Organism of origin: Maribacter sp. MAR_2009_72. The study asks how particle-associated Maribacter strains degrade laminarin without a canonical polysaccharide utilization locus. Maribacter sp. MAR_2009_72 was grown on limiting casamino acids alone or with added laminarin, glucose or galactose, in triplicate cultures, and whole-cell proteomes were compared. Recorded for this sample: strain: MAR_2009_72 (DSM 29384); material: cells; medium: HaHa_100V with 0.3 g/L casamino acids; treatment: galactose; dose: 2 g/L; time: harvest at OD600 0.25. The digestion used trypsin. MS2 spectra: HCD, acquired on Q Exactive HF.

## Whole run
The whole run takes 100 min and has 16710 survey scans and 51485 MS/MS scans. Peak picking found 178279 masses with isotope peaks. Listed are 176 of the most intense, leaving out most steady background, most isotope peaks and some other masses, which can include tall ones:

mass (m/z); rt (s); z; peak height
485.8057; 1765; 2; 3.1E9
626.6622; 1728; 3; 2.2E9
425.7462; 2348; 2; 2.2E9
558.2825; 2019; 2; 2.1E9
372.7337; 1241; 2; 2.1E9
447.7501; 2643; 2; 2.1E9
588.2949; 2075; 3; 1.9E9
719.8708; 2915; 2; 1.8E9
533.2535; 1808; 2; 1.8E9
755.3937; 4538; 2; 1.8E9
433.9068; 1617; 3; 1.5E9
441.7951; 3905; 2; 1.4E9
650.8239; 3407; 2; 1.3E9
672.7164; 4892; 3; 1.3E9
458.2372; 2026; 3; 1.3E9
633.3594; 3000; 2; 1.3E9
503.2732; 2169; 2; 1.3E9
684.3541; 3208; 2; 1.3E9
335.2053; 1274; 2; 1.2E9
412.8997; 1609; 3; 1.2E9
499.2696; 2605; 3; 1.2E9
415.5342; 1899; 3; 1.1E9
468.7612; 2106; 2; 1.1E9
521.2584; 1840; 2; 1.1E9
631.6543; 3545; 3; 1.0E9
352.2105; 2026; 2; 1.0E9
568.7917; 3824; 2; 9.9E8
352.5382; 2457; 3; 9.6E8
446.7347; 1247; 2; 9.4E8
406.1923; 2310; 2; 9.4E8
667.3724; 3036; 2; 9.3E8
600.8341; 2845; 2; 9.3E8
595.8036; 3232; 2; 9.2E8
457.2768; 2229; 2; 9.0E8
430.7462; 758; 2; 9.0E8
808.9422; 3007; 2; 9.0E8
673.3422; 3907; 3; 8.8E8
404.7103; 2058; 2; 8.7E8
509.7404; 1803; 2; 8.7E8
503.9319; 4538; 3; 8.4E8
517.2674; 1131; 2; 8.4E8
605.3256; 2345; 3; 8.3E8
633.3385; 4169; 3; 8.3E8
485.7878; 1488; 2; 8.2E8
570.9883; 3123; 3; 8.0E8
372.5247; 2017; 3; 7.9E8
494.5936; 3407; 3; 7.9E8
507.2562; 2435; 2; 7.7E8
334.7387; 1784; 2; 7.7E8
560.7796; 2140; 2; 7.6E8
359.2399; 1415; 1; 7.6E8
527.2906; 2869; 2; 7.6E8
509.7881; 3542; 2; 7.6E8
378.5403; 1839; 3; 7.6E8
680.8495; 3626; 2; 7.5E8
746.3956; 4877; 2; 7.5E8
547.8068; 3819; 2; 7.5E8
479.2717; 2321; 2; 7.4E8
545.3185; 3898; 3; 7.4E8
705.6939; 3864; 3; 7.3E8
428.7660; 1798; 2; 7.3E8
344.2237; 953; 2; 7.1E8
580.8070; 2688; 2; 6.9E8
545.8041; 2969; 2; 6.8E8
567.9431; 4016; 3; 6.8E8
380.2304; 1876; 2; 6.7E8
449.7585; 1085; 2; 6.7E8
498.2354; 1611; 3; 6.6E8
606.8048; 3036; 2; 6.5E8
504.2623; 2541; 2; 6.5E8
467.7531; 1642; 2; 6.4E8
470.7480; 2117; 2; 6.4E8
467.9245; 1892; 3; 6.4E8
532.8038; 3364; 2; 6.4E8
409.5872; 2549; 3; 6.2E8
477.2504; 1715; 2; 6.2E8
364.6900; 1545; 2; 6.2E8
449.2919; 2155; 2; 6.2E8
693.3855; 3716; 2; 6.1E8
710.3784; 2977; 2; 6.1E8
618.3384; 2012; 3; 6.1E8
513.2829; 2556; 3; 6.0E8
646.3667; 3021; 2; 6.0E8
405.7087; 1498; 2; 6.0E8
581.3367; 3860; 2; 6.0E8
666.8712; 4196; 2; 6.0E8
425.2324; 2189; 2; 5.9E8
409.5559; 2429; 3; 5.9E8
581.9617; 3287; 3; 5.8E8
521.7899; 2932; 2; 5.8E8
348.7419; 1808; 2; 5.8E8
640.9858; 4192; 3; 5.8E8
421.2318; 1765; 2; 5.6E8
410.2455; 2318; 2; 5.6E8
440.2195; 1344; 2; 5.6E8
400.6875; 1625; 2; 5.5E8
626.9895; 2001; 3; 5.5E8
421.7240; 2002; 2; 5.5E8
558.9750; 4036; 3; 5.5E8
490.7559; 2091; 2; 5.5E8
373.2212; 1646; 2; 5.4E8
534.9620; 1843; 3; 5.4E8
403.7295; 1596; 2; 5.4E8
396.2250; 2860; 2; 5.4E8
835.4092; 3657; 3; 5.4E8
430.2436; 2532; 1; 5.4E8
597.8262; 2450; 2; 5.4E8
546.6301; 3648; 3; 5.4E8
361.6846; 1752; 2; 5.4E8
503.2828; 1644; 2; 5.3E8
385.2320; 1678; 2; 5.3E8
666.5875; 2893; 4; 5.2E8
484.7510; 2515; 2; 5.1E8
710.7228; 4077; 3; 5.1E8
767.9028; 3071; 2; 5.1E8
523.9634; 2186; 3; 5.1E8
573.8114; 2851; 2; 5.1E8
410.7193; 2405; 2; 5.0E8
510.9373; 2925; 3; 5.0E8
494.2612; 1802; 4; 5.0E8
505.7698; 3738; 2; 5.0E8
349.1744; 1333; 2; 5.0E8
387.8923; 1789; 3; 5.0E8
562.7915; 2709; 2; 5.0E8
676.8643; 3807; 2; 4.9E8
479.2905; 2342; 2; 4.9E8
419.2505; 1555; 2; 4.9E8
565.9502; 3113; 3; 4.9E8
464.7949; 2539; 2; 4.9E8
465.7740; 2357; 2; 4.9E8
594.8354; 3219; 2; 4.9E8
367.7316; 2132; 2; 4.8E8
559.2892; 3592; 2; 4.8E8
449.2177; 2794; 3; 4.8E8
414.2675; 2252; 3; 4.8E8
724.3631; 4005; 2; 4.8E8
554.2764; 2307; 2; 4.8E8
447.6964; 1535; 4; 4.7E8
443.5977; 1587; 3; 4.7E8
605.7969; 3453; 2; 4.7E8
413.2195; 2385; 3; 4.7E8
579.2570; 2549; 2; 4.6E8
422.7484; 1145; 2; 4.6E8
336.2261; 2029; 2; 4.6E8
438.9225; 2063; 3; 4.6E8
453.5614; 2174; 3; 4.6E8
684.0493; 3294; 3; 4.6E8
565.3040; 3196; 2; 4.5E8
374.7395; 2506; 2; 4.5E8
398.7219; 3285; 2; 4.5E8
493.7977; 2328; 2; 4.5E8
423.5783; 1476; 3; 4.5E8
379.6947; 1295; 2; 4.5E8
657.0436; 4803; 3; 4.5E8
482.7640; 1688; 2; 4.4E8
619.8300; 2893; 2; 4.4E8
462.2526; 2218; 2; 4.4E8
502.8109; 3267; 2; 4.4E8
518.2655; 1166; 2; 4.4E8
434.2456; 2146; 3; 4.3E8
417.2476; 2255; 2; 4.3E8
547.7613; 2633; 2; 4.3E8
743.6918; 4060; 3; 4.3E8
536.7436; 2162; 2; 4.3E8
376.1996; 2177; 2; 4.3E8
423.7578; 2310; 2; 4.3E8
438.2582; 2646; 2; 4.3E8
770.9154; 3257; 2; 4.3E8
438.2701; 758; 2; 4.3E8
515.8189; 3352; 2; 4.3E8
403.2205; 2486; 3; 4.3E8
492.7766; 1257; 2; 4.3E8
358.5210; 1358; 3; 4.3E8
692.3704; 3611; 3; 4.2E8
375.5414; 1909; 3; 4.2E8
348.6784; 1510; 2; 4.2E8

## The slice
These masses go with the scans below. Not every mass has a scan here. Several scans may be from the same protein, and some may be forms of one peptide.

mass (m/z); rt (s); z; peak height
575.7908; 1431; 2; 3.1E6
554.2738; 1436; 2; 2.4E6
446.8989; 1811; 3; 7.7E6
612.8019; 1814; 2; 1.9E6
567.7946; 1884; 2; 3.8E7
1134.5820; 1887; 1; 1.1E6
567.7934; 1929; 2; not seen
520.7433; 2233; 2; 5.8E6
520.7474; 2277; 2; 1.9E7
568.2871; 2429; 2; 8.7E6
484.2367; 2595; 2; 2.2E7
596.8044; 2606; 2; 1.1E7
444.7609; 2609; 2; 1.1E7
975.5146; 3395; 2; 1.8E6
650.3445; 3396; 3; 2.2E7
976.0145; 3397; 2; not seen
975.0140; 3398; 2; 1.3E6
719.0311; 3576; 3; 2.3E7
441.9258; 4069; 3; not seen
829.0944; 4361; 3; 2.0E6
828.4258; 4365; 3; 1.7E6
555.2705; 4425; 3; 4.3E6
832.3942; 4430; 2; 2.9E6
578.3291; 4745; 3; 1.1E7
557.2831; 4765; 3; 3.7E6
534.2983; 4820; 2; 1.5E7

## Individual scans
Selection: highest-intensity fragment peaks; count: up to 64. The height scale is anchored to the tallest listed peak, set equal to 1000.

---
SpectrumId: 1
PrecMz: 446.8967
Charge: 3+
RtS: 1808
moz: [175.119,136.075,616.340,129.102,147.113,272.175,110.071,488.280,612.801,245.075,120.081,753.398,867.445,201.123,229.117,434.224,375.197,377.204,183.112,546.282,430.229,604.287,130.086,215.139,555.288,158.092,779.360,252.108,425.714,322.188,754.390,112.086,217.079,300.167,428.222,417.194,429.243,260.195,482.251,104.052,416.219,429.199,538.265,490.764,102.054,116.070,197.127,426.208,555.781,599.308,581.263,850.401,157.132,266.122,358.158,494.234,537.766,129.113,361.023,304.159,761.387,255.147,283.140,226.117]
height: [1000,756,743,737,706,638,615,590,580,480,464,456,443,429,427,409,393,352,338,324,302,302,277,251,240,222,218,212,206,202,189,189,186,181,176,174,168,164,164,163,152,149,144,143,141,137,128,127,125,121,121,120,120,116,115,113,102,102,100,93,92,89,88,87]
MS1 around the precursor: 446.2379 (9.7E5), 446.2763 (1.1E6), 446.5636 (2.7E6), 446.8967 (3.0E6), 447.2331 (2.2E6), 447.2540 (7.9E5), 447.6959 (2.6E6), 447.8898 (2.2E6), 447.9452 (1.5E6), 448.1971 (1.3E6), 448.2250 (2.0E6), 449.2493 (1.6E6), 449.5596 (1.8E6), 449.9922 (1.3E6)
Best match: LDEINHQLAER via the M+1 peak
Match confidence: confident, 99%
From: Probable ATP-binding protein YbiT (SAMN05192540_0616, A0A1H4JX39, Maribacter dokdonensis)
Peak assignments:
| m/z | ion |
|---|---|
| 175.12 | y1 |
| 304.16 | y2 |
| 375.20 | y3 |
| 488.28 | y4 |
| 616.34 | y5 |
| 753.40 | y6 |
| 377.20 | y6²⁺ |
| 867.45 | y7 |
| 434.22 | y7²⁺ |
| 490.76 | y8²⁺ |
| 555.29 | y9²⁺ |
| 612.80 | y10²⁺ |
| 229.12 | b2 |
| 358.16 | b3 |
| 850.40 | b7 |
| 482.25 | b8²⁺ |
| 158.09 | y1-NH3 |
| 599.31 | y5-NH3 |
| 546.28 | y9-H2O²⁺ |
| 604.29 | y10-NH3²⁺ |
| 417.19 | b7-NH3²⁺ |
| 201.12 | a2 |
| 217.08 | int. DE-CO |
| 245.08 | int. DE |
| 252.11 | int. NH |
| 266.12 | int. HQ |
| 494.23 | int. EINH |
| 102.05 | immonium E |
| 110.07 | immonium H |
| 112.09 | immonium R-NH3 |
| 129.11 | immonium R |

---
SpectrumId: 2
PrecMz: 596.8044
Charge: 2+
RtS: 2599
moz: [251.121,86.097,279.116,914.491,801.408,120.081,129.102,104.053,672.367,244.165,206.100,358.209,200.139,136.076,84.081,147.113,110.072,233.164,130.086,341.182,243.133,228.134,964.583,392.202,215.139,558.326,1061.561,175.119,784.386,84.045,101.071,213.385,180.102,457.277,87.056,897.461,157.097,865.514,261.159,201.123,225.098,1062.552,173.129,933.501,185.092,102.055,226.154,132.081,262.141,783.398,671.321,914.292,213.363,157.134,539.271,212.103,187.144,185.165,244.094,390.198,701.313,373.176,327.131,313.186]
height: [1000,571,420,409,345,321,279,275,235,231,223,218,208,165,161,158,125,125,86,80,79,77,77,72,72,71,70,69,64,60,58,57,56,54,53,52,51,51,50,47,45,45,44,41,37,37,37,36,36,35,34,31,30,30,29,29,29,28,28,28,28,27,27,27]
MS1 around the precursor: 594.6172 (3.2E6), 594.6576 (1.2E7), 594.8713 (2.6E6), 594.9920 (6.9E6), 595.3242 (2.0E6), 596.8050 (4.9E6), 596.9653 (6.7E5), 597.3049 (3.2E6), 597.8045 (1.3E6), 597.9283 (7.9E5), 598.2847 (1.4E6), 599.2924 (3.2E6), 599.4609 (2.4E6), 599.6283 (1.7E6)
Best match: MFLENTVNPK
Match confidence: confident, 99%
Peak assignments:
| m/z | ion |
|---|---|
| 147.11 | y1 |
| 244.17 | y2 |
| 358.21 | y3 |
| 457.28 | y4 |
| 558.33 | y5 |
| 672.37 | y6 |
| 801.41 | y7 |
| 914.49 | y8 |
| 1061.56 | y9 |
| 279.12 | b2 |
| 392.20 | b3 |
| 129.10 | y1-H2O |
| 130.09 | y1-NH3 |
| 226.15 | y2-H2O |
| 341.18 | y3-NH3 |
| 783.40 | y7-H2O |
| 784.39 | y7-NH3 |
| 897.46 | y8-NH3 |
| 251.12 | a2 |
| 173.13 | int. TV-CO |
| 201.12 | int. TV |
| 212.10 | int. NP |
| 215.14 | int. LE-CO |
| 233.16 | int. FL-CO |
| 243.13 | int. LE |
| 244.09 | int. EN |
| 261.16 | int. FL |
| 84.05 | immonium E-H2O |
| 84.08 | immonium K-NH3 |
| 86.10 | immonium L/I |
| 87.06 | immonium N |
| 102.06 | immonium E |
| 104.05 | immonium M |
| 120.08 | immonium F |

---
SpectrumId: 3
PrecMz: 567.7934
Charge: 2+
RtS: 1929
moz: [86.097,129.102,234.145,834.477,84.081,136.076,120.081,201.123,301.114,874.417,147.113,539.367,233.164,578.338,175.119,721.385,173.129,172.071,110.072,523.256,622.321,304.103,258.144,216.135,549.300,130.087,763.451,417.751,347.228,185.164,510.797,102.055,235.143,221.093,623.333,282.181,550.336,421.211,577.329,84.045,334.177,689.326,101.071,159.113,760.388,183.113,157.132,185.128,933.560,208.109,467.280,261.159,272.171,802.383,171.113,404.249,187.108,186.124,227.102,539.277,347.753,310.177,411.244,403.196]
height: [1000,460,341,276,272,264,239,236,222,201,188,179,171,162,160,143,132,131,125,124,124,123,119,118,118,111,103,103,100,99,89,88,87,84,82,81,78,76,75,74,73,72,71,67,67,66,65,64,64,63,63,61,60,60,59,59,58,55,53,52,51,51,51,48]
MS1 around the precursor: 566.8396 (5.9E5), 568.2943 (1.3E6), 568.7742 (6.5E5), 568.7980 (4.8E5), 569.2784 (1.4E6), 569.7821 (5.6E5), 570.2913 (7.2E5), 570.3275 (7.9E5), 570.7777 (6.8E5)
Best match: NGEIVVGSTMK
Match confidence: confident, 99%
Peak assignments:
| m/z | ion |
|---|---|
| 147.11 | y1 |
| 523.26 | y5 |
| 622.32 | y6 |
| 721.39 | y7 |
| 834.48 | y8 |
| 172.07 | b2 |
| 301.11 | b3 |
| 129.10 | y1-H2O |
| 130.09 | y1-NH3 |
| 84.05 | immonium E-H2O |
| 84.08 | immonium K-NH3 |
| 86.10 | immonium L/I |
| 102.06 | immonium E |

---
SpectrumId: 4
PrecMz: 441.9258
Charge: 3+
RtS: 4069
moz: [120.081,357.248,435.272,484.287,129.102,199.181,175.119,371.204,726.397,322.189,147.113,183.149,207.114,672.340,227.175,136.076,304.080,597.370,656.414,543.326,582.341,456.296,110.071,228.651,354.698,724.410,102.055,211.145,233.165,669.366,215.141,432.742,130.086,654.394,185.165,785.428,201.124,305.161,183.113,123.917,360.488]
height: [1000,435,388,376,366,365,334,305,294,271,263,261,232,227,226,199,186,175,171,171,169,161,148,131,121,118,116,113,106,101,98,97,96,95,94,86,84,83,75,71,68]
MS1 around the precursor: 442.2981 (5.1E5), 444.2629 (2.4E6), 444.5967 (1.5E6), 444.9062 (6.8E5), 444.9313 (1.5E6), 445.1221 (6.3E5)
Best match: VRDILGSFLFR via the M+1 peak
Match confidence: confident, 99%
From: Probable ATP-binding protein YbiT (SAMN05192540_0616, A0A1H4JX39, Maribacter dokdonensis)
Peak assignments:
| m/z | ion |
|---|---|
| 175.12 | y1 |
| 322.19 | y2 |
| 435.27 | y3 |
| 582.34 | y4 |
| 669.37 | y5 |
| 726.40 | y6 |
| 371.20 | b3 |
| 484.29 | b4 |
| 597.37 | b5 |
| 654.39 | b6 |
| 305.16 | y2-NH3 |
| 354.70 | y6-H2O²⁺ |
| 120.08 | b2-NH3²⁺ |
| 456.30 | a4 |
| 199.18 | int. IL-CO |
| 227.18 | int. IL |

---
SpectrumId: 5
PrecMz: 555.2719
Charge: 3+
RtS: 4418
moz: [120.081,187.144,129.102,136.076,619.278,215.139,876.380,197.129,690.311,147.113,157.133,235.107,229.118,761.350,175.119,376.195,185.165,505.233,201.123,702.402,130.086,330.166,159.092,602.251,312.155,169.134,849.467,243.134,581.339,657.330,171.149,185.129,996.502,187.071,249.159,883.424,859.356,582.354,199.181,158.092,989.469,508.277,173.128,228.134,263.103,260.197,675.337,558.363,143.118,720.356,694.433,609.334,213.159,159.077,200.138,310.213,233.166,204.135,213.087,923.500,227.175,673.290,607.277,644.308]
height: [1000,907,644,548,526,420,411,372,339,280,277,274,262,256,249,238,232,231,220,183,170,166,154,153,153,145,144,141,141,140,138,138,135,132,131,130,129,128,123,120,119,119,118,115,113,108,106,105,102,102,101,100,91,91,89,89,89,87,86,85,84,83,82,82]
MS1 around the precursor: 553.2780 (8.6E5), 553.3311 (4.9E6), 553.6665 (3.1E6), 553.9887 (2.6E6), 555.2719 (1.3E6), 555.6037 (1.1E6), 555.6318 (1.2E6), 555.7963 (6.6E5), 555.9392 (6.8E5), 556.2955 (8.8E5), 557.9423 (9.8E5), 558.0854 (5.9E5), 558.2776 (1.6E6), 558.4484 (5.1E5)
Best match: TILDTMIDAANESNR
Match confidence: confident, 99%
From: a variant or close relative of Probable ATP-binding protein YbiT (SAMN05192540_0616, A0A1H4JX39, Maribacter dokdonensis)
Peak assignments:
| m/z | ion |
|---|---|
| 175.12 | y1 |
| 376.20 | y3 |
| 505.23 | y4 |
| 619.28 | y5 |
| 690.31 | y6 |
| 761.35 | y7 |
| 876.38 | y8 |
| 989.47 | y9 |
| 215.14 | b2 |
| 675.34 | b6 |
| 158.09 | y1-NH3 |
| 602.25 | y5-NH3 |
| 673.29 | y6-NH3 |
| 859.36 | y8-NH3 |
| 197.13 | b2-H2O |
| 310.21 | b3-H2O |
| 657.33 | b6-H2O |
| 187.14 | a2 |
| 312.16 | int. LDT-H2O |
| 330.17 | int. LDT |

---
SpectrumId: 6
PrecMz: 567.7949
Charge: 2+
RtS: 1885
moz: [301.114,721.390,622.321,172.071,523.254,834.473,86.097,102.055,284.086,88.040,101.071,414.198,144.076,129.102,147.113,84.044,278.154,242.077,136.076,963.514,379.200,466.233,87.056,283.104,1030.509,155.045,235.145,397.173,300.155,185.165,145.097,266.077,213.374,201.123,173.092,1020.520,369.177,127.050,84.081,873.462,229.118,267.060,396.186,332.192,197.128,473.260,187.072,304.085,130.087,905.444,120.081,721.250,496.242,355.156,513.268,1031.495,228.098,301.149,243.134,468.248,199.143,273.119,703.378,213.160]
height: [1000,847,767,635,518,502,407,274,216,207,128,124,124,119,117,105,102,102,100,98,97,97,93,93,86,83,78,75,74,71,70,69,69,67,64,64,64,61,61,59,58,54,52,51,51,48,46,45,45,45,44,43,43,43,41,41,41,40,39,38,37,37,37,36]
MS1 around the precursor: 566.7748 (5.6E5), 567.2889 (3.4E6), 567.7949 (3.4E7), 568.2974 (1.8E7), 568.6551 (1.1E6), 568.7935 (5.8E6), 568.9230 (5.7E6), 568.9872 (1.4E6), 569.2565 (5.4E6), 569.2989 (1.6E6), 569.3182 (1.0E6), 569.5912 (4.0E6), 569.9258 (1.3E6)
Same precursor as scan 3. Recurring here: that scan's b2, b3, y1, y5, y6, y7 and y8.
Best match: NGEIVVGSTMK
Match confidence: confident, 99%
Peak assignments:
| m/z | ion |
|---|---|
| 147.11 | y1 |
| 278.15 | y2 |
| 379.20 | y3 |
| 466.23 | y4 |
| 523.25 | y5 |
| 622.32 | y6 |
| 721.39 | y7 |
| 834.47 | y8 |
| 963.51 | y9 |
| 172.07 | b2 |
| 301.11 | b3 |
| 414.20 | b4 |
| 513.27 | b5 |
| 129.10 | y1-H2O |
| 130.09 | y1-NH3 |
| 703.38 | y7-H2O |
| 473.26 | y9-H2O²⁺ |
| 155.05 | b2-NH3 |
| 283.10 | b3-H2O |
| 284.09 | b3-NH3 |
| 396.19 | b4-H2O |
| 397.17 | b4-NH3 |
| 496.24 | b5-NH3 |
| 87.06 | a1 |
| 144.08 | a2 |
| 273.12 | a3 |
| 185.17 | int. IV-CO |
| 187.07 | int. GE |
| 199.14 | int. VV |
| 213.16 | int. IV |
| 243.13 | int. EI |
| 300.16 | int. GEI |
| 84.04 | immonium E-H2O |
| 84.08 | immonium K-NH3 |
| 86.10 | immonium L/I |
| 102.06 | immonium E |

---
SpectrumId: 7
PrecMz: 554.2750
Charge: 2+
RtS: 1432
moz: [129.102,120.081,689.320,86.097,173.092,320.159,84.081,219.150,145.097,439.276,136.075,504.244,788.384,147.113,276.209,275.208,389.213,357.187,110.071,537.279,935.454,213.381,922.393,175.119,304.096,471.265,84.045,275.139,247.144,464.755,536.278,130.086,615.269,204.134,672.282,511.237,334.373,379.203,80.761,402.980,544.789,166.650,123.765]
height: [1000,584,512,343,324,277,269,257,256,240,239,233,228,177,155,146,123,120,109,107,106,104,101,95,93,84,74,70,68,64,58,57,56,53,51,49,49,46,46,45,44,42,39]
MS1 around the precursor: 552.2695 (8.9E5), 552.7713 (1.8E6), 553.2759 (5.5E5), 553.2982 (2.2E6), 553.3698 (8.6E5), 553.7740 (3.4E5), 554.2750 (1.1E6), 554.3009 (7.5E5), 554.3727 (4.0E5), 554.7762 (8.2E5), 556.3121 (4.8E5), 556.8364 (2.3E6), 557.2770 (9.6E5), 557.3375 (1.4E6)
Best match: TAFVGQN[+0.9840]GQGK
Match confidence: confident, 98%
From: Probable ATP-binding protein YbiT (SAMN05192540_0616, A0A1H4JX39, Maribacter dokdonensis)
Peak assignments:
| m/z | ion |
|---|---|
| 147.11 | y1 |
| 204.13 | y2 |
| 389.21 | y4 |
| 504.24 | y5 |
| 689.32 | y7 |
| 788.38 | y8 |
| 935.45 | y9 |
| 173.09 | b2 |
| 320.16 | b3 |
| 129.10 | y1-H2O |
| 130.09 | y1-NH3 |
| 615.27 | y6-NH3 |
| 145.10 | a2 |
| 219.15 | int. FV-CO |
| 247.14 | int. FV |
| 84.05 | immonium Q-NH3 |
| 84.08 | immonium K-NH3 |
| 120.08 | immonium F |

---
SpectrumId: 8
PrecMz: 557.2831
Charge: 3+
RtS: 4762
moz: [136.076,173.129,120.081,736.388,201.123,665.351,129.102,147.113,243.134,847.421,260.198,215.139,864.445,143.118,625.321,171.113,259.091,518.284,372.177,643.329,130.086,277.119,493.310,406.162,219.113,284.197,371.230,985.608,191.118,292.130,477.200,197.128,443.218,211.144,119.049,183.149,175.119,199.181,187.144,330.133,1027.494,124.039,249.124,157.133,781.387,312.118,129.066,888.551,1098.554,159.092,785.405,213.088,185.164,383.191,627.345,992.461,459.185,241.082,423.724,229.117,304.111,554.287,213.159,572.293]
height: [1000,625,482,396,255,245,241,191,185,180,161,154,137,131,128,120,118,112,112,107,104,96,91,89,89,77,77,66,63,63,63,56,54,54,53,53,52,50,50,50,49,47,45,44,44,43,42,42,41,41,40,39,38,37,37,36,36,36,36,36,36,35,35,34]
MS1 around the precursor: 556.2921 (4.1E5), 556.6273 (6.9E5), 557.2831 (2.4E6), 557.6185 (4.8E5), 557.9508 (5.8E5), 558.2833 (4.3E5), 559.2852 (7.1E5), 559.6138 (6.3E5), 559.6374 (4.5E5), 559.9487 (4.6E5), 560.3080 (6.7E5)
Best match: TVLEEAYQAFEEIK
Match confidence: confident, 99%
From: a variant or close relative of Probable ATP-binding protein YbiT (SAMN05192540_0616, A0A1H4JX39, Maribacter dokdonensis)
Peak assignments:
| m/z | ion |
|---|---|
| 147.11 | y1 |
| 260.20 | y2 |
| 518.28 | y4 |
| 665.35 | y5 |
| 736.39 | y6 |
| 864.45 | y7 |
| 1098.55 | y9 |
| 201.12 | b2 |
| 572.29 | b5 |
| 643.33 | b6 |
| 129.10 | y1-H2O |
| 130.09 | y1-NH3 |
| 371.23 | y3-H2O |
| 847.42 | y7-NH3 |
| 423.72 | y7-H2O²⁺ |
| 554.29 | b5-H2O |
| 625.32 | b6-H2O |
| 173.13 | a2 |
| 185.16 | int. VL-CO |
| 191.12 | int. AF-CO |
| 213.16 | int. VL |
| 215.14 | int. LE-CO |
| 219.11 | int. AF |
| 241.08 | int. EE-H2O |
| 243.13 | int. LE |
| 249.12 | int. FE-CO |
| 259.09 | int. EE |
| 277.12 | int. FE |
| 292.13 | int. YQ |
| 312.12 | int. EEA-H2O |
| 330.13 | int. EEA |
| 372.18 | int. LEE |
| 406.16 | int. FEE |
| 477.20 | int. AFEE |
| 120.08 | immonium F |
| 136.08 | immonium Y |

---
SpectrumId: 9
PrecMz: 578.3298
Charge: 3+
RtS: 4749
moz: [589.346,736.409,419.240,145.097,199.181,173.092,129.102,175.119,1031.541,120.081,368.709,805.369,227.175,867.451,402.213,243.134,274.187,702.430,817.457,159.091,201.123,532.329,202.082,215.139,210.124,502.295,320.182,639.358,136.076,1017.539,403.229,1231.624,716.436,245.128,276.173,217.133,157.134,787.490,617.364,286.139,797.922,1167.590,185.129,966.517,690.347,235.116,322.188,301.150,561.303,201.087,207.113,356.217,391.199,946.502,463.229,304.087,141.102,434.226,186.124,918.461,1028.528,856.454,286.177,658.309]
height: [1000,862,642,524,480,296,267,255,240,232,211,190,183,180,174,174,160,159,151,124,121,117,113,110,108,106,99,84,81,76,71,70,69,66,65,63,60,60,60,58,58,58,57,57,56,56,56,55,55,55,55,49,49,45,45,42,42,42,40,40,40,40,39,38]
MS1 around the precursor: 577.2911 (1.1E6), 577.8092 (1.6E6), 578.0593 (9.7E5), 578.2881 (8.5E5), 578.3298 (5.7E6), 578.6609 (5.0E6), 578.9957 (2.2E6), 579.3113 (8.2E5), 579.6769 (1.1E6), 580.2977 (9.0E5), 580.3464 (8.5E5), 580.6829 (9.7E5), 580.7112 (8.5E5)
Best match: LIFKDVAEDLGLPFR
Match confidence: probable, 90%
Peak assignments:
| m/z | ion |
|---|---|
| 175.12 | y1 |
| 322.19 | y2 |
| 419.24 | y3 |
| 210.12 | y3²⁺ |
| 532.33 | y4 |
| 589.35 | y5 |
| 702.43 | y6 |
| 817.46 | y7 |
| 946.50 | y8 |
| 1017.54 | y9 |
| 1231.62 | y11 |
| 227.18 | b2 |
| 617.36 | b5 |
| 716.44 | b6 |
| 1031.54 | b9 |
| 402.21 | y3-NH3 |
| 199.18 | a2 |
| 201.09 | int. AE |
| 217.13 | int. PF-CO |
| 245.13 | int. PF |
| 276.17 | int. FK |
| 286.14 | int. DVA |
| 391.20 | int. FKD |
| 120.08 | immonium F |
Apparently also in the isolation window: TALELWKDALSNVMPHVEVR/4 at m/z 577.81, with b2 173.09, y2 274.19, b3 286.18, y3 403.23, y4 502.30, y5 639.36, y6 736.41, y7 867.45, y8 966.52, y10 1167.59

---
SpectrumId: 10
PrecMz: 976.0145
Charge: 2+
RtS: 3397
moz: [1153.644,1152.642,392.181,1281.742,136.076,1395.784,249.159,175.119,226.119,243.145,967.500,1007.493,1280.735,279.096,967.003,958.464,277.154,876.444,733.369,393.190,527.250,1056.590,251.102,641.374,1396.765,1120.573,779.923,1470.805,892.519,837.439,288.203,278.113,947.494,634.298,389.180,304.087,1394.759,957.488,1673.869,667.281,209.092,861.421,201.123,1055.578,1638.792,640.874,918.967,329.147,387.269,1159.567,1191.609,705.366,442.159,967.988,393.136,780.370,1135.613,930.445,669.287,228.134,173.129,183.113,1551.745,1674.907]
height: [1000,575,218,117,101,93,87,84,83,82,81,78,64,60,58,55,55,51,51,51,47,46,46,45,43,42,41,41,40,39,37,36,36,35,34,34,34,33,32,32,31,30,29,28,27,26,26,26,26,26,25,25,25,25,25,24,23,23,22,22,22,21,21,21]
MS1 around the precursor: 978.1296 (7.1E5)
Best match: IYDYN[+0.9840]KPYTQYLVLR via the M+1 peak
Match confidence: likely, 65%
Competing matches: IYDYNKPYTQYLVLR via the M+2 peak, unlikely, 25%
The extra dalton could be deamidation or an isotope peak.
From: Probable ATP-binding protein YbiT (SAMN05192540_0616, A0A1H4JX39, Maribacter dokdonensis)
Peak assignments (top candidate):
| m/z | ion |
|---|---|
| 175.12 | y1 |
| 288.20 | y2 |
| 387.27 | y3 |
| 892.52 | y7 |
| 1055.58 | y8 |
| 1152.64 | y9 |
| 1280.74 | y10 |
| 640.87 | y10²⁺ |
| 1395.78 | y11 |
| 779.92 | y12²⁺ |
| 1673.87 | y13 |
| 837.44 | y13²⁺ |
| 918.97 | y14²⁺ |
| 277.15 | b2 |
| 392.18 | b3 |
| 1135.61 | y9-NH3 |
| 780.37 | b6-H2O |
| 249.16 | a2 |
| 967.00 | parent-NH3²⁺ |
| 442.16 | int. YDY |
| 136.08 | immonium Y |
| 641.37 | y10²⁺+i |
| 967.50 | parent-NH3²⁺+i |
| 1056.59 | y8+i |
| 1153.64 | y9+i |
| 1281.74 | y10+i |

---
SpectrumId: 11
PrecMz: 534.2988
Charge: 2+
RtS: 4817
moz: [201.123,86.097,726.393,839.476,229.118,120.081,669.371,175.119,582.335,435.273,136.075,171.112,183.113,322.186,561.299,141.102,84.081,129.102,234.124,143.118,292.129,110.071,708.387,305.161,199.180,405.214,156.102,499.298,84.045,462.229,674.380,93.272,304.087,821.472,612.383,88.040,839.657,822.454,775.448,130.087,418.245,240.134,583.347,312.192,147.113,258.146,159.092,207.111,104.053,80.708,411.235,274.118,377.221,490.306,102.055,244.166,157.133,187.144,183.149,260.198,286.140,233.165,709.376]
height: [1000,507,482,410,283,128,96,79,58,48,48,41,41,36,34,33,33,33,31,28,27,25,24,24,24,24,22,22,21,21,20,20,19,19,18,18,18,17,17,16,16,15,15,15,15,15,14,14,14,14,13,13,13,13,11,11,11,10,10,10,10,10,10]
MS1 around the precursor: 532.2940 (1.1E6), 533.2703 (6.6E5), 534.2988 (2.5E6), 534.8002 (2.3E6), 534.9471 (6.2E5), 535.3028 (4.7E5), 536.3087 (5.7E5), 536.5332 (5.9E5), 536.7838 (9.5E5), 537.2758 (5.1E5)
Best match: DILGSFLFR
Match confidence: confident, 99%
From: Probable ATP-binding protein YbiT (SAMN05192540_0616, A0A1H4JX39, Maribacter dokdonensis)
Peak assignments:
| m/z | ion |
|---|---|
| 175.12 | y1 |
| 322.19 | y2 |
| 435.27 | y3 |
| 582.34 | y4 |
| 669.37 | y5 |
| 726.39 | y6 |
| 839.48 | y7 |
| 229.12 | b2 |
| 305.16 | y2-NH3 |
| 418.25 | y3-NH3 |
| 708.39 | y6-H2O |
| 821.47 | y7-H2O |
| 822.45 | y7-NH3 |
| 411.24 | y7-H2O²⁺ |
| 88.04 | a1 |
| 201.12 | a2 |
| 143.12 | int. LG-CO |
| 171.11 | int. LG |
| 240.13 | int. LGS-H2O |
| 258.15 | int. LGS |
| 274.12 | int. GSF-H2O |
| 292.13 | int. GSF |
| 405.21 | int. LGSF |
| 86.10 | immonium L/I |
| 120.08 | immonium F |

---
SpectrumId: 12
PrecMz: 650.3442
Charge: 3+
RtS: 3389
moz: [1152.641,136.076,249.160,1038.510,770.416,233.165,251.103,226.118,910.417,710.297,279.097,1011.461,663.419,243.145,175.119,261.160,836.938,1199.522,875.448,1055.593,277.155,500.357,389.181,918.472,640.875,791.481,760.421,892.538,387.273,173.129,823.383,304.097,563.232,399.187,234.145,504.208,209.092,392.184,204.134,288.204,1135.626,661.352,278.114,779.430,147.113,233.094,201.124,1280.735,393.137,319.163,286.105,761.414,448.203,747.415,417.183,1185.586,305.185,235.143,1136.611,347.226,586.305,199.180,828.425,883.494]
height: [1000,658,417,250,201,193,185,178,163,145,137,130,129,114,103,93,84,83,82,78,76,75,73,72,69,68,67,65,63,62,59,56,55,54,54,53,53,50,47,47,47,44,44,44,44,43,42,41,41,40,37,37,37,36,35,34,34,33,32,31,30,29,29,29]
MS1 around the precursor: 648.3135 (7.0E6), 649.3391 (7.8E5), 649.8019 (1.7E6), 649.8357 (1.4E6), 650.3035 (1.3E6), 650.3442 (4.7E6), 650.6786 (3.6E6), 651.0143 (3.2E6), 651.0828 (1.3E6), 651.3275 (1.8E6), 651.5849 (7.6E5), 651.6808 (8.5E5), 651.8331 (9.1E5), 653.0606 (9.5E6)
Best match: IYDYNKPYTQYLVLR
Match confidence: confident, 99%
From: Probable ATP-binding protein YbiT (SAMN05192540_0616, A0A1H4JX39, Maribacter dokdonensis)
Peak assignments:
| m/z | ion |
|---|---|
| 175.12 | y1 |
| 288.20 | y2 |
| 387.27 | y3 |
| 500.36 | y4 |
| 663.42 | y5 |
| 791.48 | y6 |
| 892.54 | y7 |
| 1055.59 | y8 |
| 1152.64 | y9 |
| 1280.74 | y10 |
| 640.88 | y10²⁺ |
| 779.43 | y12²⁺ |
| 836.94 | y13²⁺ |
| 918.47 | y14²⁺ |
| 277.16 | b2 |
| 392.18 | b3 |
| 1135.63 | y9-NH3 |
| 770.42 | y12-H2O²⁺ |
| 828.43 | y13-NH3²⁺ |
| 249.16 | a2 |
| 243.15 | int. NK |
| 251.10 | int. YD-CO |
| 278.11 | int. YN |
| 279.10 | int. YD |
| 136.08 | immonium Y |

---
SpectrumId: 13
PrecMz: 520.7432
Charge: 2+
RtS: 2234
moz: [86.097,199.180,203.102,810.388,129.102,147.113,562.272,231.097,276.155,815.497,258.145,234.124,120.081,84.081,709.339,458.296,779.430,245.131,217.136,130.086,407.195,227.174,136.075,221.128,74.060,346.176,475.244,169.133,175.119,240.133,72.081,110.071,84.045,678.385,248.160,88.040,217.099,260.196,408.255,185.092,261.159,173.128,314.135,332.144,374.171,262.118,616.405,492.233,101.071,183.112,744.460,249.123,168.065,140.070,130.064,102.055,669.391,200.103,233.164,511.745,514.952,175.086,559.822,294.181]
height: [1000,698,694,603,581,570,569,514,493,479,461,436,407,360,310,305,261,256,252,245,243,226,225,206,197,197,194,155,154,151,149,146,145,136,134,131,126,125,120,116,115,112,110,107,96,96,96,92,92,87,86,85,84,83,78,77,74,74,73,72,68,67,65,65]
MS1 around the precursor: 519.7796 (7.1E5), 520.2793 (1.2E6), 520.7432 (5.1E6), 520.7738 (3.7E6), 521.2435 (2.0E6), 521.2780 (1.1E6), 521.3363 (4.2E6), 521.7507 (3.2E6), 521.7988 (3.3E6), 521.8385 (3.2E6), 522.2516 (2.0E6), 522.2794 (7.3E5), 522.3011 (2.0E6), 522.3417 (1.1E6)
Best match: TETFSGGWR
Match confidence: confident, 99%
From: Probable ATP-binding protein YbiT (SAMN05192540_0616, A0A1H4JX39, Maribacter dokdonensis)
Peak assignments:
| m/z | ion |
|---|---|
| 175.12 | y1 |
| 475.24 | y4 |
| 562.27 | y5 |
| 709.34 | y6 |
| 810.39 | y7 |
| 231.10 | b2 |
| 332.14 | b3 |
| 314.14 | b3-H2O |
| 74.06 | a1 |
| 203.10 | a2 |
| 84.05 | immonium E-H2O |
| 102.06 | immonium E |
| 120.08 | immonium F |

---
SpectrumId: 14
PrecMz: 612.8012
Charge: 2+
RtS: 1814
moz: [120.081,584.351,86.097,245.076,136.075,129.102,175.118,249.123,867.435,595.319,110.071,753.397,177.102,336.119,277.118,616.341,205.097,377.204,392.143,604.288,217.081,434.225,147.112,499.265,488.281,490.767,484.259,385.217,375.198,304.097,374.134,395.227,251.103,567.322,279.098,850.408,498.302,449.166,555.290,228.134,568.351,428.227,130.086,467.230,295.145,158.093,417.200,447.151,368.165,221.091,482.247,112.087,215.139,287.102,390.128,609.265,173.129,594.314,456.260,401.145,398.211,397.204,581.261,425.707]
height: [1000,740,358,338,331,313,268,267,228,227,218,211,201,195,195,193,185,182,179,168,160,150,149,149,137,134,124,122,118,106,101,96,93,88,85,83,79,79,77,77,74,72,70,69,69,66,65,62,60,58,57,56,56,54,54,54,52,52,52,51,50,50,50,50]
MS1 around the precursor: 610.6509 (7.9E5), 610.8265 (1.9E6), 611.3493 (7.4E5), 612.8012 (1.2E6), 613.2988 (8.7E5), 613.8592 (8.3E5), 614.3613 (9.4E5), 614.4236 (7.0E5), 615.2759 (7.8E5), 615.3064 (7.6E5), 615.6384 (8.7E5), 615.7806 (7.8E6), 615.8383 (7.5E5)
Best match: DEINHQLAER
Match confidence: confident, 99%
From: Probable ATP-binding protein YbiT (SAMN05192540_0616, A0A1H4JX39, Maribacter dokdonensis)
Peak assignments:
| m/z | ion |
|---|---|
| 175.12 | y1 |
| 375.20 | y3 |
| 488.28 | y4 |
| 616.34 | y5 |
| 753.40 | y6 |
| 377.20 | y6²⁺ |
| 867.44 | y7 |
| 434.23 | y7²⁺ |
| 490.77 | y8²⁺ |
| 555.29 | y9²⁺ |
| 245.08 | b2 |
| 609.27 | b5 |
| 850.41 | b7 |
| 425.71 | b7²⁺ |
| 158.09 | y1-NH3 |
| 482.25 | y8-NH3²⁺ |
| 217.08 | a2 |
| 604.29 | parent-NH3²⁺ |
| 86.10 | immonium L/I |
| 110.07 | immonium H |
| 112.09 | immonium R-NH3 |

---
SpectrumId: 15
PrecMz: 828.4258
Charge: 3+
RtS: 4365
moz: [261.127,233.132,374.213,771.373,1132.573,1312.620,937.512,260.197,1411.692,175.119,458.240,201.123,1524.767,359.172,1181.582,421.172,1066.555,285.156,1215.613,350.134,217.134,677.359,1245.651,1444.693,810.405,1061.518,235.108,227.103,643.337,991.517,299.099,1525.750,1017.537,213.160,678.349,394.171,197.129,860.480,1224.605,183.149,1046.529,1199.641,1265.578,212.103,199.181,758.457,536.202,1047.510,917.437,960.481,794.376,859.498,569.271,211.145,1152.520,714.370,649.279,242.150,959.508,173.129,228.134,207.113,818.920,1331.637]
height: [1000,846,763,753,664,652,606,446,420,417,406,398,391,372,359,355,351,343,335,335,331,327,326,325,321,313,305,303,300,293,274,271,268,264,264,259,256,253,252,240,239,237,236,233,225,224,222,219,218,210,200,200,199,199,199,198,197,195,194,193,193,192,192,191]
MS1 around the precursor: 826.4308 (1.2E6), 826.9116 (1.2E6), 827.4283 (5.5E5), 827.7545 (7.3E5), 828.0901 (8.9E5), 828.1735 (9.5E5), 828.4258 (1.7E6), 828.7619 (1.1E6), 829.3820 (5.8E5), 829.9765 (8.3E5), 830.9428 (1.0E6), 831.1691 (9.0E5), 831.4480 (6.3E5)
Best match: M[+15.9949]LLQPFNVLVMDEPTNHLDIK
Match confidence: confident, 99%
From: Probable ATP-binding protein YbiT (SAMN05192540_0616, A0A1H4JX39, Maribacter dokdonensis)
Peak assignments:
| m/z | ion |
|---|---|
| 260.20 | y2 |
| 937.51 | y8 |
| 1066.56 | y9 |
| 1181.58 | y10 |
| 1312.62 | y11 |
| 1411.69 | y12 |
| 1524.77 | y13 |
| 991.52 | y17²⁺ |
| 261.13 | b2 |
| 374.21 | b3 |
| 959.51 | b8 |
| 197.13 | b2-CH4SO |
| 1046.53 | b18-NH3²⁺ |
| 233.13 | a2 |
| 359.17 | int. PFN |
| 458.24 | int. PFNV |

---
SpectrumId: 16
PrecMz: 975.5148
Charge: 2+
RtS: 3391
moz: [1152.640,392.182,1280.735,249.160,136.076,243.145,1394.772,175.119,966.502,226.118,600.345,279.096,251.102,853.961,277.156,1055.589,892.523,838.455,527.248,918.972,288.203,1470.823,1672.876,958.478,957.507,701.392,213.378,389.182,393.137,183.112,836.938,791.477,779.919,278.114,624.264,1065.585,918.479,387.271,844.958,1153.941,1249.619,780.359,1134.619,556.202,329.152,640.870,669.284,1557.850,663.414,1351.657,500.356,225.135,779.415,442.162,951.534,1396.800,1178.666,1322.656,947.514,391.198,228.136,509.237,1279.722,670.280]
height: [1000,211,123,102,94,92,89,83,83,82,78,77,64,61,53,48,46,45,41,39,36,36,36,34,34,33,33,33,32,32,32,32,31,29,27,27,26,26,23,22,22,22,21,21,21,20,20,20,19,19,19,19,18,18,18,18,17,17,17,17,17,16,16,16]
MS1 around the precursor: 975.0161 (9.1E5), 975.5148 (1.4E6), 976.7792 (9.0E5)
Best match: IYDYNKPYTQYLVLR via the M+1 peak
Match confidence: confident, 99%
From: Probable ATP-binding protein YbiT (SAMN05192540_0616, A0A1H4JX39, Maribacter dokdonensis)
Peak assignments:
| m/z | ion |
|---|---|
| 175.12 | y1 |
| 288.20 | y2 |
| 387.27 | y3 |
| 500.36 | y4 |
| 663.41 | y5 |
| 791.48 | y6 |
| 892.52 | y7 |
| 1055.59 | y8 |
| 1152.64 | y9 |
| 1280.74 | y10 |
| 640.87 | y10²⁺ |
| 1394.77 | y11 |
| 1557.85 | y12 |
| 1672.88 | y13 |
| 836.94 | y13²⁺ |
| 918.48 | y14²⁺ |
| 277.16 | b2 |
| 392.18 | b3 |
| 669.28 | b5 |
| 1134.62 | y9-H2O |
| 780.36 | b6-NH3 |
| 249.16 | a2 |
| 966.50 | parent-NH3²⁺ |
| 243.15 | int. NK |
| 251.10 | int. YD-CO |
| 278.11 | int. YN |
| 279.10 | int. YD |
| 393.14 | int. DYN |
| 442.16 | int. YDY |
| 556.20 | int. YDYN |
| 136.08 | immonium Y |

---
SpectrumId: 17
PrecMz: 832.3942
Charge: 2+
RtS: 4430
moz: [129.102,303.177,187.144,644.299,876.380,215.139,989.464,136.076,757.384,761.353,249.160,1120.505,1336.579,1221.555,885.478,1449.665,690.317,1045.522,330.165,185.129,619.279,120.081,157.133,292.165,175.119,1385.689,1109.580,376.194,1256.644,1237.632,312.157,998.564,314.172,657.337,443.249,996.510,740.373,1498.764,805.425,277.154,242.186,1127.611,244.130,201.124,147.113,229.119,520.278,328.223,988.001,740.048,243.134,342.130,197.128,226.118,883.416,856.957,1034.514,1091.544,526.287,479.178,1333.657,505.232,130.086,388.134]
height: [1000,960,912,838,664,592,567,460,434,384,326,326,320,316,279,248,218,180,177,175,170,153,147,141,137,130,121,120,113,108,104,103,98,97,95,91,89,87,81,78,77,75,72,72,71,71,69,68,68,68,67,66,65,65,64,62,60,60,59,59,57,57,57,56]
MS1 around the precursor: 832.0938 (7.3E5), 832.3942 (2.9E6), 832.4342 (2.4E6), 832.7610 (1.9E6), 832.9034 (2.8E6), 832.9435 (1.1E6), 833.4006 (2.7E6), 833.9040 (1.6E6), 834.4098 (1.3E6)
Same neutral mass as scan 5, at another charge and at about the same time. Shared peaks include that scan's y1, y3, y4, y5, y6, y7, y8 and y9.
Best match: TILDTMIDAANESNR
Match confidence: probable, 90%
From: a variant or close relative of Probable ATP-binding protein YbiT (SAMN05192540_0616, A0A1H4JX39, Maribacter dokdonensis)
Peak assignments:
| m/z | ion |
|---|---|
| 175.12 | y1 |
| 376.19 | y3 |
| 505.23 | y4 |
| 619.28 | y5 |
| 690.32 | y6 |
| 761.35 | y7 |
| 876.38 | y8 |
| 989.46 | y9 |
| 1120.51 | y10 |
| 1221.56 | y11 |
| 1336.58 | y12 |
| 1449.67 | y13 |
| 215.14 | b2 |
| 328.22 | b3 |
| 443.25 | b4 |
| 1045.52 | b10 |
| 197.13 | b2-H2O |
| 526.29 | b5-H2O |
| 187.14 | a2 |
| 201.12 | int. LD-CO |
| 229.12 | int. LD |
| 312.16 | int. LDT-H2O |
| 330.17 | int. LDT |

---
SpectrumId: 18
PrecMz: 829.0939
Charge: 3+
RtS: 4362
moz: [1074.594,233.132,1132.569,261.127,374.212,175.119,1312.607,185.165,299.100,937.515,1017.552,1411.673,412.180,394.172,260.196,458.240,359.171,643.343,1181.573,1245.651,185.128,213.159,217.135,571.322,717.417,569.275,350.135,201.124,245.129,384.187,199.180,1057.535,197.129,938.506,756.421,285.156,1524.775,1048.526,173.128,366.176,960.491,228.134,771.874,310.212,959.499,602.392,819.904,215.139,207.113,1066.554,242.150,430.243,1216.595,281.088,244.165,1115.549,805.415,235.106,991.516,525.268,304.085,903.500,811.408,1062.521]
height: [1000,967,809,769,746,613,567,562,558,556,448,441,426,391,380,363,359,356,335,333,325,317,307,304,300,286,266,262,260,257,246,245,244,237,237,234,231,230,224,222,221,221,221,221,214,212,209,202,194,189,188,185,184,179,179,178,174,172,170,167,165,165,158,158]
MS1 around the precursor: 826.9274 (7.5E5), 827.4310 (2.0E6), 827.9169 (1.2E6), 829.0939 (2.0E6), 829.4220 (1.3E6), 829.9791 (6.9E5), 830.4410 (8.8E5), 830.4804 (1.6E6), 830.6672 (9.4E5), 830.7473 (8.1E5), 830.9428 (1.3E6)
Best match: M[+15.9949]LLQPFNVLVMDEPTNHLDIK via the M+2 peak
Match confidence: probable, 95%
From: Probable ATP-binding protein YbiT (SAMN05192540_0616, A0A1H4JX39, Maribacter dokdonensis)
Peak assignments:
| m/z | ion |
|---|---|
| 260.20 | y2 |
| 937.52 | y8 |
| 1066.55 | y9 |
| 1181.57 | y10 |
| 1312.61 | y11 |
| 1411.67 | y12 |
| 1524.78 | y13 |
| 991.52 | y17²⁺ |
| 261.13 | b2 |
| 374.21 | b3 |
| 959.50 | b8 |
| 1048.53 | y9-H2O |
| 525.27 | y9-NH3²⁺ |
| 197.13 | b2-CH4SO |
| 310.21 | b3-CH4SO |
| 233.13 | a2 |
| 359.17 | int. PFN |
| 366.18 | int. HLD |
| 458.24 | int. PFNV |
| 571.32 | int. PFNVL |

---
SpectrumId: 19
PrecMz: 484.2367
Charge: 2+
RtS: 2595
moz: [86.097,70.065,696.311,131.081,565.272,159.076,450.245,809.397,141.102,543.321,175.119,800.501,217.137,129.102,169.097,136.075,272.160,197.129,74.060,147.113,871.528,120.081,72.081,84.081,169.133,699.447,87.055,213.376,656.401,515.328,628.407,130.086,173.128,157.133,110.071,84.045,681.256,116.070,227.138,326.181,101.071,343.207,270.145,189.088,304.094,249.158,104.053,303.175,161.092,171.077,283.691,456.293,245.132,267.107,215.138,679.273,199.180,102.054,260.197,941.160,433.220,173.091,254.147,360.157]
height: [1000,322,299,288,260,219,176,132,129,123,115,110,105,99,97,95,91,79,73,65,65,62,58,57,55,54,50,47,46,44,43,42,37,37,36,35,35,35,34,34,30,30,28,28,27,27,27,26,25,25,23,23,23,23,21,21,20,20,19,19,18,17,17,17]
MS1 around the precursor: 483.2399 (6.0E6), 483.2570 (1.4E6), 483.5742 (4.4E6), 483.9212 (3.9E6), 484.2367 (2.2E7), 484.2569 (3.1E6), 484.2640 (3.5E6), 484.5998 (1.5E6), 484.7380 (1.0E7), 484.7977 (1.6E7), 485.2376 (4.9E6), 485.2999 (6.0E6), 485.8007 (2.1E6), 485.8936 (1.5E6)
Best match: SALMDFQR
Match confidence: confident, 99%
From: 3-deoxy-manno-octulosonate cytidylyltransferase (CMP-KDO synthetase) (SAMN05192545_0662, A0ABY0U4A9, Maribacter dokdonensis)
Peak assignments:
| m/z | ion |
|---|---|
| 175.12 | y1 |
| 303.18 | y2 |
| 450.25 | y3 |
| 565.27 | y4 |
| 696.31 | y5 |
| 809.40 | y6 |
| 159.08 | b2 |
| 272.16 | b3 |
| 433.22 | y3-NH3 |
| 254.15 | b3-H2O |
| 131.08 | a2 |
| 217.14 | int. LM-CO |
| 245.13 | int. LM |
| 360.16 | int. LMD |
| 84.05 | immonium Q-NH3 |
| 86.10 | immonium L/I |
| 101.07 | immonium Q |
| 104.05 | immonium M |
| 120.08 | immonium F |

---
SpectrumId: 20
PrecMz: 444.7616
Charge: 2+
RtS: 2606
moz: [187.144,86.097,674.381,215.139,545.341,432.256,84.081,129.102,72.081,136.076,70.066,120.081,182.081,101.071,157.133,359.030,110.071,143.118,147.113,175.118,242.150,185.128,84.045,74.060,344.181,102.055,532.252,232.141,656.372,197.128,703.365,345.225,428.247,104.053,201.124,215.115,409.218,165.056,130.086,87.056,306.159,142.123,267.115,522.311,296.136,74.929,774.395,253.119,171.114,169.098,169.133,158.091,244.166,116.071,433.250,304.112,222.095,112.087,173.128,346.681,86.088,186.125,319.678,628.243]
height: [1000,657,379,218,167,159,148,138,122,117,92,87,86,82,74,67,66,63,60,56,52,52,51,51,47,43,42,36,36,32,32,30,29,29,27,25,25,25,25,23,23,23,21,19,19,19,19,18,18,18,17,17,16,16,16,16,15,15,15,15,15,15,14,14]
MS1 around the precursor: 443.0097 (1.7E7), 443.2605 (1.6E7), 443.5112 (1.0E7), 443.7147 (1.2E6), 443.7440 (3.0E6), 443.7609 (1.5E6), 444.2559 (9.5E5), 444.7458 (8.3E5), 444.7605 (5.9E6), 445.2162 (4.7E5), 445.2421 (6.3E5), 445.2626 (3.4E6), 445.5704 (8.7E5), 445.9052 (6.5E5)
Best match: TIEISLGR
Match confidence: confident, 99%
From: Probable ATP-binding protein YbiT (SAMN05192540_0616, A0A1H4JX39, Maribacter dokdonensis)
Peak assignments:
| m/z | ion |
|---|---|
| 175.12 | y1 |
| 232.14 | y2 |
| 345.23 | y3 |
| 432.26 | y4 |
| 545.34 | y5 |
| 674.38 | y6 |
| 215.14 | b2 |
| 344.18 | b3 |
| 158.09 | y1-NH3 |
| 215.12 | y2-NH3 |
| 656.37 | y6-H2O |
| 197.13 | b2-H2O |
| 74.06 | a1 |
| 187.14 | a2 |
| 143.12 | int. LG-CO |
| 171.11 | int. LG |
| 173.13 | int. IS-CO |
| 201.12 | int. IS |
| 84.05 | immonium E-H2O |
| 86.10 | immonium L/I |
| 102.06 | immonium E |
| 112.09 | immonium R-NH3 |

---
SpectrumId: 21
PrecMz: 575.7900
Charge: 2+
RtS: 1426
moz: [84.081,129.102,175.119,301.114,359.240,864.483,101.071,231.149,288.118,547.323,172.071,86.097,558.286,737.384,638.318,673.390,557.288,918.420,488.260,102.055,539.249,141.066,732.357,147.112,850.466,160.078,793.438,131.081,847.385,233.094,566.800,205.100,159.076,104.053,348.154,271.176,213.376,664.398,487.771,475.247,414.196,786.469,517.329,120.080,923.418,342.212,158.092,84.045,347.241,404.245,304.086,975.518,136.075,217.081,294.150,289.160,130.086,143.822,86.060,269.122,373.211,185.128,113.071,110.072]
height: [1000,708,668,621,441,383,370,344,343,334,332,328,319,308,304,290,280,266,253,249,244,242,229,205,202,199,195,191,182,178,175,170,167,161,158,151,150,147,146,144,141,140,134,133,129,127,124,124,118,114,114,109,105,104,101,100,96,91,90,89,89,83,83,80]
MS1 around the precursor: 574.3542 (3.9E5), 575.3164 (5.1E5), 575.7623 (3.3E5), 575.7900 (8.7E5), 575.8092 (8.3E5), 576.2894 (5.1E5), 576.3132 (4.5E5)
Compared with scan 6, this peptide measures about 15.99 Da heavier. The peaks in common include that scan's b2, b3, b4 and y1. Moved by the same mass: scan 6's y2 to 294.15, y5 to 539.25, y6 to 638.32, y7 to 737.38, y8 to 850.47.
Best match: NGEIVVGSTM[+15.9949]K
Match confidence: confident, 99%
Peak assignments:
| m/z | ion |
|---|---|
| 147.11 | y1 |
| 294.15 | y2 |
| 539.25 | y5 |
| 638.32 | y6 |
| 737.38 | y7 |
| 850.47 | y8 |
| 172.07 | b2 |
| 301.11 | b3 |
| 414.20 | b4 |
| 129.10 | y1-H2O |
| 130.09 | y1-NH3 |
| 475.25 | y5-CH4SO |
| 673.39 | y7-CH4SO |
| 786.47 | y8-CH4SO |
| 84.05 | immonium E-H2O |
| 84.08 | immonium K-NH3 |
| 86.10 | immonium L/I |
| 102.06 | immonium E |
| 104.05 | immonium M |

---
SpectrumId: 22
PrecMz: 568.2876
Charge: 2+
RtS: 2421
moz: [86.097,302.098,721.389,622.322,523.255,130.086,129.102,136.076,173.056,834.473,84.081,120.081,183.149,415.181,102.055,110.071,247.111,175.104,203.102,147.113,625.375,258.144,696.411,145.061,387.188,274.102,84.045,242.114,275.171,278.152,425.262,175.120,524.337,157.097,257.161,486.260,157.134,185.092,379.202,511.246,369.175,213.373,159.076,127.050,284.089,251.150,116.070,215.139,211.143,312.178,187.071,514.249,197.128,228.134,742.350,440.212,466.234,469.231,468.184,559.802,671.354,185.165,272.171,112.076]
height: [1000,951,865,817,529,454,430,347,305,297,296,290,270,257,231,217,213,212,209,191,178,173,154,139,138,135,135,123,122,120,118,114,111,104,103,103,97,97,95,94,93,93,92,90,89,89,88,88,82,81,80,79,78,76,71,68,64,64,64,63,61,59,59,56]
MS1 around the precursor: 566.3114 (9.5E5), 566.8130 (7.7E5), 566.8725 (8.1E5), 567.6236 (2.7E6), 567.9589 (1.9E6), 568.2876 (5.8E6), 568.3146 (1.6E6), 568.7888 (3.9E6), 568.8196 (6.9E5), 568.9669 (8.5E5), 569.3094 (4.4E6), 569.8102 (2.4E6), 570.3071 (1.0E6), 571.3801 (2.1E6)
Relative to scan 6, the neutral mass is about 0.99 Da heavier. Shared peaks include that scan's y1, y2, y3, y4, y5, y6, y7 and y8. Shifted by that mass: that scan's b2 to 173.06, b3 to 302.10, b4 to 415.18, b5 to 514.25.
Best match: N[+0.9840]GEIVVGSTMK
Match confidence: confident, 98%
Peak assignments:
| m/z | ion |
|---|---|
| 147.11 | y1 |
| 278.15 | y2 |
| 379.20 | y3 |
| 466.23 | y4 |
| 523.26 | y5 |
| 622.32 | y6 |
| 721.39 | y7 |
| 834.47 | y8 |
| 173.06 | b2 |
| 302.10 | b3 |
| 415.18 | b4 |
| 514.25 | b5 |
| 129.10 | y1-H2O |
| 130.09 | y1-NH3 |
| 284.09 | b3-H2O |
| 145.06 | a2 |
| 274.10 | a3 |
| 387.19 | a4 |
| 157.10 | int. VG |
| 159.08 | int. GE-CO |
| 187.07 | int. GE |
| 84.05 | immonium E-H2O |
| 84.08 | immonium K-NH3 |
| 86.10 | immonium L/I |
| 102.06 | immonium E |

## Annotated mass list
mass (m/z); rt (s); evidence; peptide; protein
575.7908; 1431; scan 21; NGEIVVGSTM[+15.9949]K; -
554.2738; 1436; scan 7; TAFVGQN[+0.9840]GQGK; Probable ATP-binding protein YbiT (A0A1H4JX39)
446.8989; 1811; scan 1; LDEINHQLAER via the M+1 peak; Probable ATP-binding protein YbiT (A0A1H4JX39)
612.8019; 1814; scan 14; DEINHQLAER; Probable ATP-binding protein YbiT (A0A1H4JX39)
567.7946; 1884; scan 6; NGEIVVGSTMK; -
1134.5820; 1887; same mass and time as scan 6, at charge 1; NGEIVVGSTMK; -
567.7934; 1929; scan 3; NGEIVVGSTMK; -
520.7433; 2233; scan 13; TETFSGGWR; Probable ATP-binding protein YbiT (A0A1H4JX39)
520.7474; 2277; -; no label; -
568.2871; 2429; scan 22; N[+0.9840]GEIVVGSTMK; -
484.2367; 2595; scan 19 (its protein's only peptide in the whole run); SALMDFQR; 3-deoxy-manno-octulosonate cytidylyltransferase (CMP-KDO synthetase) (A0ABY0U4A9) (rests on one peptide)
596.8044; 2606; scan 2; MFLENTVNPK; -
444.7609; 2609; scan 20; TIEISLGR; Probable ATP-binding protein YbiT (A0A1H4JX39)
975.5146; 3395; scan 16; IYDYNKPYTQYLVLR via the M+1 peak; Probable ATP-binding protein YbiT (A0A1H4JX39)
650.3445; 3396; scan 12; IYDYNKPYTQYLVLR; Probable ATP-binding protein YbiT (A0A1H4JX39)
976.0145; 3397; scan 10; IYDYN[+0.9840]KPYTQYLVLR via the M+1 peak (uncertain); Probable ATP-binding protein YbiT (A0A1H4JX39)
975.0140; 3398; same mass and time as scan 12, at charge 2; IYDYNKPYTQYLVLR; Probable ATP-binding protein YbiT (A0A1H4JX39)
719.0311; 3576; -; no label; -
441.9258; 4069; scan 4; VRDILGSFLFR via the M+1 peak; Probable ATP-binding protein YbiT (A0A1H4JX39)
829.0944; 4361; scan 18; M[+15.9949]LLQPFNVLVMDEPTNHLDIK via the M+2 peak; Probable ATP-binding protein YbiT (A0A1H4JX39)
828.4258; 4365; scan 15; M[+15.9949]LLQPFNVLVMDEPTNHLDIK; Probable ATP-binding protein YbiT (A0A1H4JX39)
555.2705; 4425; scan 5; TILDTMIDAANESNR; a variant or close relative of Probable ATP-binding protein YbiT (A0A1H4JX39)
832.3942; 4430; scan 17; TILDTMIDAANESNR; a variant or close relative of Probable ATP-binding protein YbiT (A0A1H4JX39)
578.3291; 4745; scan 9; LIFKDVAEDLGLPFR; -
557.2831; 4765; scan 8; TVLEEAYQAFEEIK; a variant or close relative of Probable ATP-binding protein YbiT (A0A1H4JX39)
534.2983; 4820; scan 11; DILGSFLFR; Probable ATP-binding protein YbiT (A0A1H4JX39)

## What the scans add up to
- Scans 1, 4, 5, 7, 8, 10, 11, 12, 13, 14, 15, 16, 17, 18 and 20: 11 peptides of Probable ATP-binding protein YbiT (SAMN05192540_0616, A0A1H4JX39, Maribacter dokdonensis) or of its close relatives.